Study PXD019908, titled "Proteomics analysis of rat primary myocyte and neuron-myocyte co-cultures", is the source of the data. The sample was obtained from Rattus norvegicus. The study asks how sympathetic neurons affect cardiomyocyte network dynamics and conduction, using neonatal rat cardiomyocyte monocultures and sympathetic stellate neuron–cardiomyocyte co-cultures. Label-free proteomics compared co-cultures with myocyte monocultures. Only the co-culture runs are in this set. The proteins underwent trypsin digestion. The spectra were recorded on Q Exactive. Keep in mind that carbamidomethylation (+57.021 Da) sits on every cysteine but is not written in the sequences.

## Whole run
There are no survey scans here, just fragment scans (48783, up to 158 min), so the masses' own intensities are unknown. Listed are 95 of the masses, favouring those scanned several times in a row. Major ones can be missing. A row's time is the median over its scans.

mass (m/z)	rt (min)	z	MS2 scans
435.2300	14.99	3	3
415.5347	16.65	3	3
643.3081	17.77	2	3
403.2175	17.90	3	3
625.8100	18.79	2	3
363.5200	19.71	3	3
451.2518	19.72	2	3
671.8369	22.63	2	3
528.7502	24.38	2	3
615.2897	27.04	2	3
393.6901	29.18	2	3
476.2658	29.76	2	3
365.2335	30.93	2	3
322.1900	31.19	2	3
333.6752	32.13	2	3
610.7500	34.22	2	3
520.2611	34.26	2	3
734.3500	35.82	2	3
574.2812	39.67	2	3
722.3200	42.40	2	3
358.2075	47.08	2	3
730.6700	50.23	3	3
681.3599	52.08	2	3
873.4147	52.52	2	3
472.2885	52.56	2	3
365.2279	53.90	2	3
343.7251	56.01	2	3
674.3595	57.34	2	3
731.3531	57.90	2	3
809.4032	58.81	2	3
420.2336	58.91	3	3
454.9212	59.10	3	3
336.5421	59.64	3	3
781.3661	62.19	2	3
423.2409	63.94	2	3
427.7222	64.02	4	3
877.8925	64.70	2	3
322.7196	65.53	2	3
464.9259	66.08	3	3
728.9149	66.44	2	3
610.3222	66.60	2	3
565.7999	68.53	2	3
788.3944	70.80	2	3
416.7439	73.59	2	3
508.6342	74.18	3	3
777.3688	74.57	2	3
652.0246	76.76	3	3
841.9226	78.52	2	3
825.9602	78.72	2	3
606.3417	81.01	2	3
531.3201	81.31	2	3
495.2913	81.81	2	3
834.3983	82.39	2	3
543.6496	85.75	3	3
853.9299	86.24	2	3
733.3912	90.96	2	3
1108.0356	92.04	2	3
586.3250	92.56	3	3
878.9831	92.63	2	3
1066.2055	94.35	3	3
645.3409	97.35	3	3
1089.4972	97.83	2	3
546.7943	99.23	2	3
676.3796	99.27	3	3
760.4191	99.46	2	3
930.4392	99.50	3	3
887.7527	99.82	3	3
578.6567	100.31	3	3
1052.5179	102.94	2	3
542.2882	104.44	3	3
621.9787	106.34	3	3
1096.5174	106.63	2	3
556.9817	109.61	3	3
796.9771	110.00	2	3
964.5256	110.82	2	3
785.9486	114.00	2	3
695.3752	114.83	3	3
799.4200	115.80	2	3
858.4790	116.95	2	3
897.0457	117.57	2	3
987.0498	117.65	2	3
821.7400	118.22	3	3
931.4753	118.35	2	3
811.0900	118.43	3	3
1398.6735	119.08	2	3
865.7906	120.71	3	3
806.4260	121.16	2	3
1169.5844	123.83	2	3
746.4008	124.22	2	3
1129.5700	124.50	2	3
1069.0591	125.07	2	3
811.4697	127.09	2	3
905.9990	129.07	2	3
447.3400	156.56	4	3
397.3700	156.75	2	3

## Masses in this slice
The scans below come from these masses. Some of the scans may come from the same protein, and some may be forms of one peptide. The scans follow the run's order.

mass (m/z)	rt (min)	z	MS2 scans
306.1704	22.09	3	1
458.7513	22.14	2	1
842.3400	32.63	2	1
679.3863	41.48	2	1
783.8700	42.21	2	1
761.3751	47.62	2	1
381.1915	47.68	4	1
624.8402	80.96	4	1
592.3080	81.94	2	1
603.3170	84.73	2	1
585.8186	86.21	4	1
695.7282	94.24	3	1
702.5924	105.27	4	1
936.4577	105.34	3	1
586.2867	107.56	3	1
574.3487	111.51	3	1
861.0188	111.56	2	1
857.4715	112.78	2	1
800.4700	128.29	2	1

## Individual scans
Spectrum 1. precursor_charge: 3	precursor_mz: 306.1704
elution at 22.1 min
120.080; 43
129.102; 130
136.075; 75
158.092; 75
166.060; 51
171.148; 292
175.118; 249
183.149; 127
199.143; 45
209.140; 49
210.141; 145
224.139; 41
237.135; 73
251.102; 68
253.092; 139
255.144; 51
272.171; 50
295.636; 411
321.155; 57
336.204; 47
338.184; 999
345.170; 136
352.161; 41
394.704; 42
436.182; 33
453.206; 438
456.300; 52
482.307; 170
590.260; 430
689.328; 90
Assigned peaks: 175.12 (y1) | 338.18 (y2) | 453.21 (y3) | 590.26 (y4) | 295.64 (y4²⁺) | 689.33 (y5) | 345.17 (y5²⁺) | 394.70 (y6²⁺) | 158.09 (y1-NH3) | 321.16 (y2-NH3) | 436.18 (y3-NH3) | 224.14 (b4-NH3²⁺) | 171.15 (internal VV-CO) | 199.14 (internal VV) | 209.14 (internal VH-CO) | 237.14 (internal VH) | 253.09 (internal HD) | 336.20 (internal VVH) | 352.16 (internal VHD) | 136.08 (immonium Y)
Proposed peptides:
#1 KVVHDYR	0.99
Source protein: Sideroflexin-1 (Sfxn1, Q63965)

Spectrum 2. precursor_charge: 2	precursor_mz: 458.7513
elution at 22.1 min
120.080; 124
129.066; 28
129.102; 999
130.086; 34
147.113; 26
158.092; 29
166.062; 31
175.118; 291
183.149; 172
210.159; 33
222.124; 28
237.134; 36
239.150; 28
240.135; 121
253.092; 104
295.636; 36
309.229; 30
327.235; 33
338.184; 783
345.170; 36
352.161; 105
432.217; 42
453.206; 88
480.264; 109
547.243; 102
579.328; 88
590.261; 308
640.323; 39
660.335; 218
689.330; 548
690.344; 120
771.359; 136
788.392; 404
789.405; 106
Same neutral mass as scan 1, at another charge and at about the same time. Recurring here: that scan's y1, y2, y3, y4, y4²⁺, y5 and y5²⁺.
Assigned peaks: 175.12 (y1) | 338.18 (y2) | 453.21 (y3) | 590.26 (y4) | 295.64 (y4²⁺) | 689.33 (y5) | 345.17 (y5²⁺) | 788.39 (y6) | 327.24 (b3) | 579.33 (b5) | 158.09 (y1-NH3) | 771.36 (y6-NH3) | 210.16 (b2-H2O) | 309.23 (b3-H2O) | 237.13 (internal VH) | 253.09 (internal HD) | 352.16 (internal VHD)
Proposed peptides:
#1 KVVHDYR	0.99
Source protein: Sideroflexin-1 (Sfxn1, Q63965)

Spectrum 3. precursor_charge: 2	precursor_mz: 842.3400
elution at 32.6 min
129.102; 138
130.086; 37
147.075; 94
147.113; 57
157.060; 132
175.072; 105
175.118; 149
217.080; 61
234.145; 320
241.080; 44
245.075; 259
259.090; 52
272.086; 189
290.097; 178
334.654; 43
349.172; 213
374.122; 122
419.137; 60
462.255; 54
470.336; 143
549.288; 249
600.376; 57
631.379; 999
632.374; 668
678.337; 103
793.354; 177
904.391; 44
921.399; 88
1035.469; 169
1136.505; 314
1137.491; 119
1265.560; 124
Assigned peaks: 147.11 (y1) | 234.15 (y2) | 349.17 (y3) | 462.26 (y4) | 549.29 (y5) | 678.34 (y6) | 793.35 (y7) | 921.40 (y8) | 1035.47 (y9) | 1136.51 (y10) | 1265.56 (y11) | 175.07 (b2) | 290.10 (b3) | 419.14 (b4) | 129.10 (y1-H2O) | 130.09 (y1-NH3) | 904.39 (y8-NH3) | 157.06 (b2-H2O) | 272.09 (b3-H2O) | 147.08 (a2) | 217.08 (internal ES) | 241.08 (internal EE-H2O) | 245.08 (internal DE) | 259.09 (internal EE) | 374.12 (internal DEE)
Proposed peptides:
#1 SSDEETNQDESLDSK	0.99
Source protein: Protein sel-1 homolog 1 (Sel1l, Q80Z70)

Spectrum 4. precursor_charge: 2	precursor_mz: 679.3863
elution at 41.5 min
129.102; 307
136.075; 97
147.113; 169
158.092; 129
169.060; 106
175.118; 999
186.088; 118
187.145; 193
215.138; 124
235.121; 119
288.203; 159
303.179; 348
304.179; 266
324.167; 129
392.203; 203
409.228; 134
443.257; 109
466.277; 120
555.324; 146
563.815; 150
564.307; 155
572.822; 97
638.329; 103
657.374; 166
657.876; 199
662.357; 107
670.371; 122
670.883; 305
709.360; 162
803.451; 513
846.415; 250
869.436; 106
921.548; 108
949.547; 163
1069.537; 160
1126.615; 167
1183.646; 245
Assigned peaks: 175.12 (y1) | 409.23 (y3) | 803.45 (y7) | 215.14 (b2) | 555.32 (b5) | 949.55 (b9) | 1183.65 (b11) | 158.09 (y1-NH3) | 392.20 (y3-NH3) | 1126.62 (y10-NH3) | 563.82 (y10-NH3²⁺) | 466.28 (b9-H2O²⁺) | 187.15 (a2) | 921.55 (a9) | 670.37 (precursor-H2O²⁺) | 670.88 (precursor-NH3²⁺)
Proposed peptides:
#1 LTPSRPSPLPHR	0.90
Source protein: KH domain-containing, RNA-binding, signal transduction-associated protein 1 (Khdrbs1, Q91V33)

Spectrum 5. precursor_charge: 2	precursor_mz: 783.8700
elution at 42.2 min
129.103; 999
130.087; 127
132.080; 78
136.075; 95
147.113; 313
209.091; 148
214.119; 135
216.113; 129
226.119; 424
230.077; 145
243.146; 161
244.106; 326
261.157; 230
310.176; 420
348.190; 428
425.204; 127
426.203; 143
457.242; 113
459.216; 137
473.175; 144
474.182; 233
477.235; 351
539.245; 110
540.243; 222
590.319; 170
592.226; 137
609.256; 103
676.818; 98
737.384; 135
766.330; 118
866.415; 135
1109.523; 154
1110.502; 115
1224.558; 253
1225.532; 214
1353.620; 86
Assigned peaks: 147.11 (y1) | 261.16 (y2) | 348.19 (y3) | 477.24 (y4) | 590.32 (y5) | 737.38 (y6) | 866.42 (y7) | 1110.50 (y9) | 1225.53 (y10) | 1353.62 (y11) | 214.12 (b2) | 457.24 (b4) | 129.10 (y1-H2O) | 130.09 (y1-NH3) | 243.15 (y2-H2O) | 459.22 (y4-H2O) | 425.20 (y7-NH3²⁺)
Proposed peptides:
#1 VNKDN(+0.98)EEFIESNK	0.60
#2 VNKDNEEFIESNK isolated at M+1	0.35
Either deamidation, or the instrument picked a heavier isotope.
Source protein: a variant or close relative of Ceruloplasmin (Cp, P13635)

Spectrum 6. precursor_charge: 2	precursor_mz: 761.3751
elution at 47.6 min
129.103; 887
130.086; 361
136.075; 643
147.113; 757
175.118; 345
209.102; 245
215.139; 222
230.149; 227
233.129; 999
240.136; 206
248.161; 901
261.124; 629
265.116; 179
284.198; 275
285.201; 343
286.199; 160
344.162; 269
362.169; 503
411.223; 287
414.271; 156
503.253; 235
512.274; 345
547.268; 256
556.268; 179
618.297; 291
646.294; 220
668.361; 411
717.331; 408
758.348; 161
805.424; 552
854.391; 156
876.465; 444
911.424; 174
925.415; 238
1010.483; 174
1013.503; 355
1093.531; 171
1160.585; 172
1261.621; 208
Assigned peaks: 147.11 (y1) | 248.16 (y2) | 411.22 (y3) | 512.27 (y4) | 668.36 (y6) | 805.42 (y7) | 876.47 (y8) | 1013.50 (y9) | 1160.59 (y10) | 1261.62 (y11) | 261.12 (b2) | 362.17 (b3) | 646.29 (b5) | 717.33 (b6) | 854.39 (b7) | 911.42 (b8) | 1010.48 (b9) | 556.27 (b10²⁺) | 129.10 (y1-H2O) | 130.09 (y1-NH3) | 230.15 (y2-H2O) | 344.16 (b3-H2O) | 1093.53 (b10-H2O) | 547.27 (b10-H2O²⁺) | 233.13 (a2) | 209.10 (internal HA) | 265.12 (internal YT) | 136.08 (immonium Y)
Proposed peptides:
#1 PYTFHAHGVTYTK	0.99
Source protein: Ceruloplasmin (Cp, P13635)

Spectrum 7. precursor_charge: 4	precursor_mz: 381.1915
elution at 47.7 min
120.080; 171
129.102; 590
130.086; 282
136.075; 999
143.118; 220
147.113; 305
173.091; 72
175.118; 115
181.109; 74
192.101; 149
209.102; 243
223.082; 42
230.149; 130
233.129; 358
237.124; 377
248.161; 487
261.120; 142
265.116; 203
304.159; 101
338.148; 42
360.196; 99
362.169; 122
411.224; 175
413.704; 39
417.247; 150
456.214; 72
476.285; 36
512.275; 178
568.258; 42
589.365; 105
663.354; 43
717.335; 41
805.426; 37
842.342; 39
Same neutral mass as scan 6, in a different charge state and at about the same time. The peaks in common include that scan's b2, b3, b6, y1, y2, y3, y4 and y7.
Assigned peaks: 147.11 (y1) | 248.16 (y2) | 411.22 (y3) | 512.28 (y4) | 805.43 (y7) | 261.12 (b2) | 362.17 (b3) | 717.34 (b6) | 456.21 (b8²⁺) | 129.10 (y1-H2O) | 130.09 (y1-NH3) | 230.15 (y2-H2O) | 233.13 (a2) | 181.11 (internal HA-CO) | 209.10 (internal HA) | 237.12 (internal YT-CO) | 265.12 (internal YT) | 120.08 (immonium F) | 136.08 (immonium Y)
Proposed peptides:
#1 PYTFHAHGVTYTK	0.99
Source protein: Ceruloplasmin (Cp, P13635)

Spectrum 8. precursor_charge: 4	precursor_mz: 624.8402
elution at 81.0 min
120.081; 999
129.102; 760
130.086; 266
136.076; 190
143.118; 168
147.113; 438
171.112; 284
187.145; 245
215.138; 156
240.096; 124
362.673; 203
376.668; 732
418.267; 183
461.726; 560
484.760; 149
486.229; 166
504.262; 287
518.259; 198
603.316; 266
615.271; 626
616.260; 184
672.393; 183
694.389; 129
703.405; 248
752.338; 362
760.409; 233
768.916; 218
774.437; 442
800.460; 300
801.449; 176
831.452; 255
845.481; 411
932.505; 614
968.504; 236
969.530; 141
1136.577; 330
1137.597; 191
Assigned peaks: 147.11 (y1) | 760.41 (y7) | 831.45 (y8) | 968.50 (y9) | 484.76 (y9²⁺) | 486.23 (b4) | 615.27 (b5) | 752.34 (b6) | 376.67 (b6²⁺) | 461.73 (b8²⁺) | 518.26 (b9²⁺) | 603.32 (b11²⁺) | 129.10 (y1-H2O) | 130.09 (y1-NH3)
Proposed peptides:
#1 RAEEEHLGILGPLIHADVGDKVK	0.90
Source protein: a variant or close relative of Ceruloplasmin (Cp, P13635)

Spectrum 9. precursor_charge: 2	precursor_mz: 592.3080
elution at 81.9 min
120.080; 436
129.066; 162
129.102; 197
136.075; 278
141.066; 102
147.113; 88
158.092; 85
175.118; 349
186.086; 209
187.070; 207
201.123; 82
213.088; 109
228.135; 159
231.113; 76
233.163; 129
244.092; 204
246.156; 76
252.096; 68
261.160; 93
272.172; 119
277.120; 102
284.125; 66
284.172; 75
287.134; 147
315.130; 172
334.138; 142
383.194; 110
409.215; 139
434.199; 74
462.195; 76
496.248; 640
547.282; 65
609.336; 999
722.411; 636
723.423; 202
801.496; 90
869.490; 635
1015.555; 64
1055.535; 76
Assigned peaks: 175.12 (y1) | 246.16 (y2) | 409.22 (y3) | 496.25 (y4) | 609.34 (y5) | 722.41 (y6) | 869.49 (y7) | 1055.54 (y9) | 129.07 (b2) | 186.09 (b3) | 315.13 (b4) | 462.20 (b5) | 158.09 (a3) | 287.13 (a4) | 434.20 (a5) | 187.07 (internal GE) | 201.12 (internal LS) | 233.16 (internal FL-CO) | 244.09 (internal GGE) | 261.16 (internal FL) | 334.14 (internal GEF) | 120.08 (immonium F) | 136.08 (immonium Y)
Proposed peptides:
#1 AGGEFLLSYAR	0.99
Source protein: N-acylglucosamine 2-epimerase (Renbp, P51607)

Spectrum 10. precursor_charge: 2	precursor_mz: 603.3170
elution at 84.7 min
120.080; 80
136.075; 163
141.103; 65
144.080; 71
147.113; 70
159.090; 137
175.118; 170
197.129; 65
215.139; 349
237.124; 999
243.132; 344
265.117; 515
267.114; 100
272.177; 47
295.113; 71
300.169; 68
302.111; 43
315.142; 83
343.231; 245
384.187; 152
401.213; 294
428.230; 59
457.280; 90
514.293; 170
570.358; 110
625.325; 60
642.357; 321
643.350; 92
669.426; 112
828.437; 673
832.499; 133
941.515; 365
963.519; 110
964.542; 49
Assigned peaks: 175.12 (y1) | 401.21 (y3) | 514.29 (y4) | 642.36 (y5) | 828.44 (y6) | 941.52 (y7) | 265.12 (b2) | 384.19 (y3-NH3) | 625.33 (y5-NH3) | 237.12 (a2) | 300.17 (internal IW) | 315.14 (internal WQ) | 428.23 (internal IWQ) | 136.08 (immonium Y) | 159.09 (immonium W)
Proposed peptides:
#1 TYIWQIPER	0.99
Source protein: Ceruloplasmin (Cp, P13635)

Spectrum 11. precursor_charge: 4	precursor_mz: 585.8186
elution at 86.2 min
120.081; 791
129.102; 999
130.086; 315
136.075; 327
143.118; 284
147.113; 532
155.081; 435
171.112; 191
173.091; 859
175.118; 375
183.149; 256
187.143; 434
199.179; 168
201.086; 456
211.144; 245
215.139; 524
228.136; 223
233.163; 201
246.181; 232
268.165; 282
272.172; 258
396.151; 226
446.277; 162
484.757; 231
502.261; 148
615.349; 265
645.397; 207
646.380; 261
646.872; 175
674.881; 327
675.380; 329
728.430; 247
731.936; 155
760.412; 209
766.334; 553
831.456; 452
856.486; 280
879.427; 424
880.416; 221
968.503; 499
Compared with scan 8, the neutral mass is about 156.09 Da lighter. Shared peaks include scan 8's y1, y7, y8, y9 and y9²⁺.
Assigned peaks: 147.11 (y1) | 246.18 (y2) | 645.40 (y6) | 760.41 (y7) | 831.46 (y8) | 968.50 (y9) | 484.76 (y9²⁺) | 646.38 (y12²⁺) | 674.88 (y13²⁺) | 201.09 (b2) | 766.33 (b7) | 879.43 (b8) | 129.10 (y1-H2O) | 130.09 (y1-NH3) | 173.09 (a2) | 143.12 (internal LG-CO) | 155.08 (internal GP) | 171.11 (internal LG) | 183.15 (internal PL-CO) | 211.14 (internal PL) | 268.17 (internal LGP) | 396.15 (internal EEH) | 675.38 (y13²⁺ 13C)
Proposed peptides:
#1 AEEEHLGILGPLIHADVGDKVK	0.99
Source protein: a variant or close relative of Ceruloplasmin (Cp, P13635)

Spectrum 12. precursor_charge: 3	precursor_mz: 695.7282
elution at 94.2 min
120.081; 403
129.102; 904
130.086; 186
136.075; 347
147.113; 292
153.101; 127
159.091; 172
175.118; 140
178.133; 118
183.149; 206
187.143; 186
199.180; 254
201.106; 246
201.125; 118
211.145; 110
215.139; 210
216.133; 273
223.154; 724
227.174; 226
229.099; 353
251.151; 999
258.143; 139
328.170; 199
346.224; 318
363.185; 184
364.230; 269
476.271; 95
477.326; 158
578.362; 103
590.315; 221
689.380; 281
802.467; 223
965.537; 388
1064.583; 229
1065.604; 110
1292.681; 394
Assigned peaks: 147.11 (y1) | 363.19 (y3) | 476.27 (y4) | 590.32 (y5) | 689.38 (y6) | 802.47 (y7) | 965.54 (y8) | 1064.58 (y9) | 1292.68 (y11) | 251.15 (b2) | 364.23 (b3) | 477.33 (b4) | 578.36 (b5) | 129.10 (y1-H2O) | 130.09 (y1-NH3) | 258.14 (y2-H2O) | 346.22 (b3-H2O) | 223.15 (a2) | 187.14 (internal LT-CO) | 199.18 (internal LL-CO) | 201.11 (internal PM-CO) | 201.13 (internal LS) | 215.14 (internal LT) | 216.13 (internal SK) | 227.17 (internal LL) | 229.10 (internal PM) | 328.17 (internal PMV) | 136.08 (immonium Y)
Proposed peptides:
#1 HLLLTSKPMVYLVNLSEK	0.99
Source protein: Obg-like ATPase 1 (Ola1, A0JPJ7)

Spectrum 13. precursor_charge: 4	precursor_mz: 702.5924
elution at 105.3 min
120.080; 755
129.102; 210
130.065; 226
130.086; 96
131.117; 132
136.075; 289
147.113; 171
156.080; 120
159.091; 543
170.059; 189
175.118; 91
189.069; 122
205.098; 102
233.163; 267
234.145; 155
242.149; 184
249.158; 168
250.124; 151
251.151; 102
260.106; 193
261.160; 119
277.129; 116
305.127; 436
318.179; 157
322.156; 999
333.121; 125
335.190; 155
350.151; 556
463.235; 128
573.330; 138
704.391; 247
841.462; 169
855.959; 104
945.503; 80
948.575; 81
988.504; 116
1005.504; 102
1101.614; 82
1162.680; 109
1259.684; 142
Assigned peaks: 147.11 (y1) | 234.15 (y2) | 335.19 (y3) | 704.39 (y7) | 841.46 (y8) | 988.50 (y9) | 1101.61 (y10) | 1259.68 (y12) | 1005.50 (y19²⁺) | 350.15 (b2) | 463.24 (b3) | 129.10 (y1-H2O) | 130.09 (y1-NH3) | 251.15 (y5-H2O²⁺) | 322.16 (a2) | 189.07 (internal GM) | 205.10 (internal FG) | 233.16 (internal LF-CO) | 261.16 (internal LF) | 120.08 (immonium F) | 136.08 (immonium Y) | 159.09 (immonium W)
Proposed peptides:
#1 WYLFGMGNEVDVHSALFHGQALTSK	0.90
Source protein: a variant or close relative of Ceruloplasmin (Cp, P13635)

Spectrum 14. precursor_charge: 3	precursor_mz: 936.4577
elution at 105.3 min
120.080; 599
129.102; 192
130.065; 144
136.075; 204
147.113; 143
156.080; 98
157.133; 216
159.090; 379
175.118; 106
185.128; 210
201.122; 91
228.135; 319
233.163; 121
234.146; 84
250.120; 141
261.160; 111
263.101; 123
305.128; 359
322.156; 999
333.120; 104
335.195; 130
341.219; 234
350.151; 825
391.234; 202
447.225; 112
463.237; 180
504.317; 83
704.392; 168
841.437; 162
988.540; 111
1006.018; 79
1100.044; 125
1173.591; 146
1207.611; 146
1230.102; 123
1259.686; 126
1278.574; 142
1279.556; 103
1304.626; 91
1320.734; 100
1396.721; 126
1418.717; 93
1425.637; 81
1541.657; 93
The same neutral mass as scan 13, at another charge and at about the same time. Shared peaks include scan 13's b2, b3, y1, y2, y3, y7 and y12.
Assigned peaks: 147.11 (y1) | 234.15 (y2) | 335.20 (y3) | 704.39 (y7) | 841.44 (y8) | 988.54 (y9) | 1259.69 (y12) | 1396.72 (y13) | 350.15 (b2) | 463.24 (b3) | 129.10 (y1-H2O) | 322.16 (a2) | 157.13 (internal AL-CO) | 185.13 (internal AL) | 261.16 (internal LF) | 120.08 (immonium F) | 136.08 (immonium Y) | 159.09 (immonium W)
Proposed peptides:
#1 WYLFGMGNEVDVHSALFHGQALTSK	0.90
Source protein: a variant or close relative of Ceruloplasmin (Cp, P13635)

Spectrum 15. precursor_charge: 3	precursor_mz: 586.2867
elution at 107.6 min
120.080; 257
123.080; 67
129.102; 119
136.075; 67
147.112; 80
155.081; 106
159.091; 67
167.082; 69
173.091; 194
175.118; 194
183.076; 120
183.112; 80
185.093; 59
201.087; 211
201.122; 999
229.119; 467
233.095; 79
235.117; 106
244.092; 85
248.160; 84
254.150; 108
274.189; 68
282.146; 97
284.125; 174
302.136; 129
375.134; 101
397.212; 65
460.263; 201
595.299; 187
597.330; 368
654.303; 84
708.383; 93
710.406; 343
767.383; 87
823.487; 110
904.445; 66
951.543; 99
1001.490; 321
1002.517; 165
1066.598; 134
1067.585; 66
Assigned peaks: 175.12 (y1) | 274.19 (y2) | 460.26 (y3) | 597.33 (y4) | 710.41 (y5) | 823.49 (y6) | 951.54 (y7) | 1066.60 (y8) | 201.09 (b2) | 183.08 (b2-H2O) | 282.15 (b3-H2O) | 173.09 (a2) | 375.13 (internal MDQ) | 159.09 (immonium W)
Proposed peptides:
#1 EAVEMMDQIIHWVR	0.99
Source protein: N-acylglucosamine 2-epimerase (Renbp, P51607)

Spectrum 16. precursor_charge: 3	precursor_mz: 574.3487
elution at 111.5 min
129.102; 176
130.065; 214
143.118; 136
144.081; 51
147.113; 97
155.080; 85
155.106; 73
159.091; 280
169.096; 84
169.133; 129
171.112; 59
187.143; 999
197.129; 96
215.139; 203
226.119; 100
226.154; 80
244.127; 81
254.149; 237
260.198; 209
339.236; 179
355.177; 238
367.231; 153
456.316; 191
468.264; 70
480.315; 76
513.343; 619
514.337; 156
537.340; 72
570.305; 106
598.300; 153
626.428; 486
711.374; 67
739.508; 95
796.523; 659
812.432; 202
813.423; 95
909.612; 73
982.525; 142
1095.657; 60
Assigned peaks: 147.11 (y1) | 260.20 (y2) | 456.32 (y4) | 513.34 (y5) | 626.43 (y6) | 739.51 (y7) | 796.52 (y8) | 909.61 (y9) | 215.14 (b2) | 812.43 (b7) | 982.53 (b9) | 129.10 (y1-H2O) | 197.13 (b2-H2O) | 187.14 (a2) | 143.12 (internal LG-CO) | 155.08 (internal GP) | 169.10 (internal PA) | 171.11 (internal LG) | 226.15 (internal KP) | 244.13 (internal DK) | 254.15 (internal GPV) | 355.18 (internal PAW) | 367.23 (internal LGPV) | 159.09 (immonium W)
Proposed peptides:
#1 TIDKPAWLGLLGPVIK	0.99
Source protein: a variant or close relative of Ceruloplasmin (Cp, P13635)

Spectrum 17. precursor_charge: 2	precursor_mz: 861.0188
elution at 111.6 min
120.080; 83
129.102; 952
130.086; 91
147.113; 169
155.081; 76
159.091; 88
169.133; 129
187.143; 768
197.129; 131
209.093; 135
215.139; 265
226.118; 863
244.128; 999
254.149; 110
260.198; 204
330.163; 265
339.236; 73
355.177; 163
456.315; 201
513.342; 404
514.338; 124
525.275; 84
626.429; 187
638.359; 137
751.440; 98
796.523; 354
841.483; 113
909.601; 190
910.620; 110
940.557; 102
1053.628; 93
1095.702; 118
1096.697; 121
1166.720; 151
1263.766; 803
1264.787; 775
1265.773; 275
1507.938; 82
Same neutral mass as scan 16, in a different charge state and at about the same time. The peaks in common include scan 16's b2, y1, y2, y4, y5, y6, y8 and y9.
Assigned peaks: 147.11 (y1) | 260.20 (y2) | 456.32 (y4) | 513.34 (y5) | 626.43 (y6) | 796.52 (y8) | 909.60 (y9) | 1095.70 (y10) | 1166.72 (y11) | 1263.77 (y12) | 215.14 (b2) | 330.16 (b3) | 129.10 (y1-H2O) | 130.09 (y1-NH3) | 197.13 (b2-H2O) | 187.14 (a2) | 155.08 (internal GP) | 244.13 (internal DK) | 254.15 (internal GPV) | 355.18 (internal PAW) | 638.36 (internal PAWLGL) | 159.09 (immonium W) | 1096.70 (y10 13C)
Proposed peptides:
#1 TIDKPAWLGLLGPVIK	0.99
Source protein: a variant or close relative of Ceruloplasmin (Cp, P13635)

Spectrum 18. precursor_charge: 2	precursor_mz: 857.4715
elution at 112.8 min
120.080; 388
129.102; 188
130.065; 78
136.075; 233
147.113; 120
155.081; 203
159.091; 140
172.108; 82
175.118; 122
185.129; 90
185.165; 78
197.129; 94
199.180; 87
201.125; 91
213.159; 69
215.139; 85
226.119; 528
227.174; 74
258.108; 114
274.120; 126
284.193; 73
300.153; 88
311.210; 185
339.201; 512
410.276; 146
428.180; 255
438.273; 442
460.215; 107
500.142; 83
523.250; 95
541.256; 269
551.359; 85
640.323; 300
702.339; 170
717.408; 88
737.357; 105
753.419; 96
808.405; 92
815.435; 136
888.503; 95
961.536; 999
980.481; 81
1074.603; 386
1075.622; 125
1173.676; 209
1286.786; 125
Assigned peaks: 147.11 (y1) | 717.41 (y7) | 961.54 (y9) | 1074.60 (y10) | 1173.68 (y11) | 1286.79 (y12) | 428.18 (b5) | 541.26 (b6) | 640.32 (b7) | 753.42 (b8) | 129.10 (y1-H2O) | 523.25 (b6-H2O) | 226.12 (internal PGA) | 284.19 (internal ALV) | 339.20 (internal PGAL) | 460.22 (internal PFSGA) | 120.08 (immonium F)
Proposed peptides:
#1 SDPGALVIPFSGALELK	0.90
Source protein: Obg-like ATPase 1 (Ola1, A0JPJ7)

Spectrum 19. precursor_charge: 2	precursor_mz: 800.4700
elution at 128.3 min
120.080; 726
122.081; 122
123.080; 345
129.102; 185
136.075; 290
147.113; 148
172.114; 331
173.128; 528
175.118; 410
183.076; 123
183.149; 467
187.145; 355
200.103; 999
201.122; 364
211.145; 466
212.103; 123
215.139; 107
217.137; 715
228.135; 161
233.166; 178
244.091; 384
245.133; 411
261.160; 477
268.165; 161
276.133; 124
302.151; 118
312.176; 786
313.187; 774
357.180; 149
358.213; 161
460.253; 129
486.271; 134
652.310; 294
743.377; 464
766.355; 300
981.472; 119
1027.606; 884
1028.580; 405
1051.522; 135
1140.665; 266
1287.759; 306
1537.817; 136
Assigned peaks: 147.11 (y1) | 1027.61 (y9) | 1140.67 (y10) | 1287.76 (y11) | 200.10 (b2) | 313.19 (b3) | 460.25 (b4) | 129.10 (y1-H2O) | 183.08 (b2-NH3) | 358.21 (internal FIP) | 120.08 (immonium F)
Proposed peptides:
#1 AQLFIPLNLGCLLK	0.90
Source protein: GATOR1 complex protein DEPDC5 (Depdc5, A0A8I5YBC5)

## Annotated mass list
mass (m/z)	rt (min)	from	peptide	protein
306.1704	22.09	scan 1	KVVHDYR	Sfxn1
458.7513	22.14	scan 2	KVVHDYR	Sfxn1
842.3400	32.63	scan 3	SSDEETNQDESLDSK	Sel1l
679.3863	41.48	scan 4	LTPSRPSPLPHR	Khdrbs1
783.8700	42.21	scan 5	VNKDN(+0.98)EEFIESNK (uncertain)	a variant or close relative of Cp
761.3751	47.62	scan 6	PYTFHAHGVTYTK	Cp
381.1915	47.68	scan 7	PYTFHAHGVTYTK	Cp
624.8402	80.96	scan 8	RAEEEHLGILGPLIHADVGDKVK	a variant or close relative of Cp
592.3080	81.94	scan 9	AGGEFLLSYAR	Renbp
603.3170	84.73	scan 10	TYIWQIPER	Cp
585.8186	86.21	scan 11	AEEEHLGILGPLIHADVGDKVK	a variant or close relative of Cp
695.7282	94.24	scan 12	HLLLTSKPMVYLVNLSEK	Ola1
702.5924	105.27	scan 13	WYLFGMGNEVDVHSALFHGQALTSK	a variant or close relative of Cp
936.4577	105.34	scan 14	WYLFGMGNEVDVHSALFHGQALTSK	a variant or close relative of Cp
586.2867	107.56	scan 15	EAVEMMDQIIHWVR	Renbp
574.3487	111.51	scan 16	TIDKPAWLGLLGPVIK	a variant or close relative of Cp
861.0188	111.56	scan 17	TIDKPAWLGLLGPVIK	a variant or close relative of Cp
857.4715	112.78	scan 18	SDPGALVIPFSGALELK	Ola1
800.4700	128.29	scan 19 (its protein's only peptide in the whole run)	AQLFIPLNLGCLLK	Depdc5 (rests on one peptide)

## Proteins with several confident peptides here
- Scans 5, 6, 7, 8, 10, 11, 13, 14, 16 and 17: 7 peptides of Ceruloplasmin (Cp, P13635) or of its close relatives.
- Scans 9 and 15: 2 peptides of N-acylglucosamine 2-epimerase (Renbp, P51607). These scans cover residues 86-96 and 146-159 of its 419 residues.
- Scans 12 and 18: 2 peptides of Obg-like ATPase 1 (Ola1, A0JPJ7). These scans cover residues 217-234 and 254-270 of its 396 residues.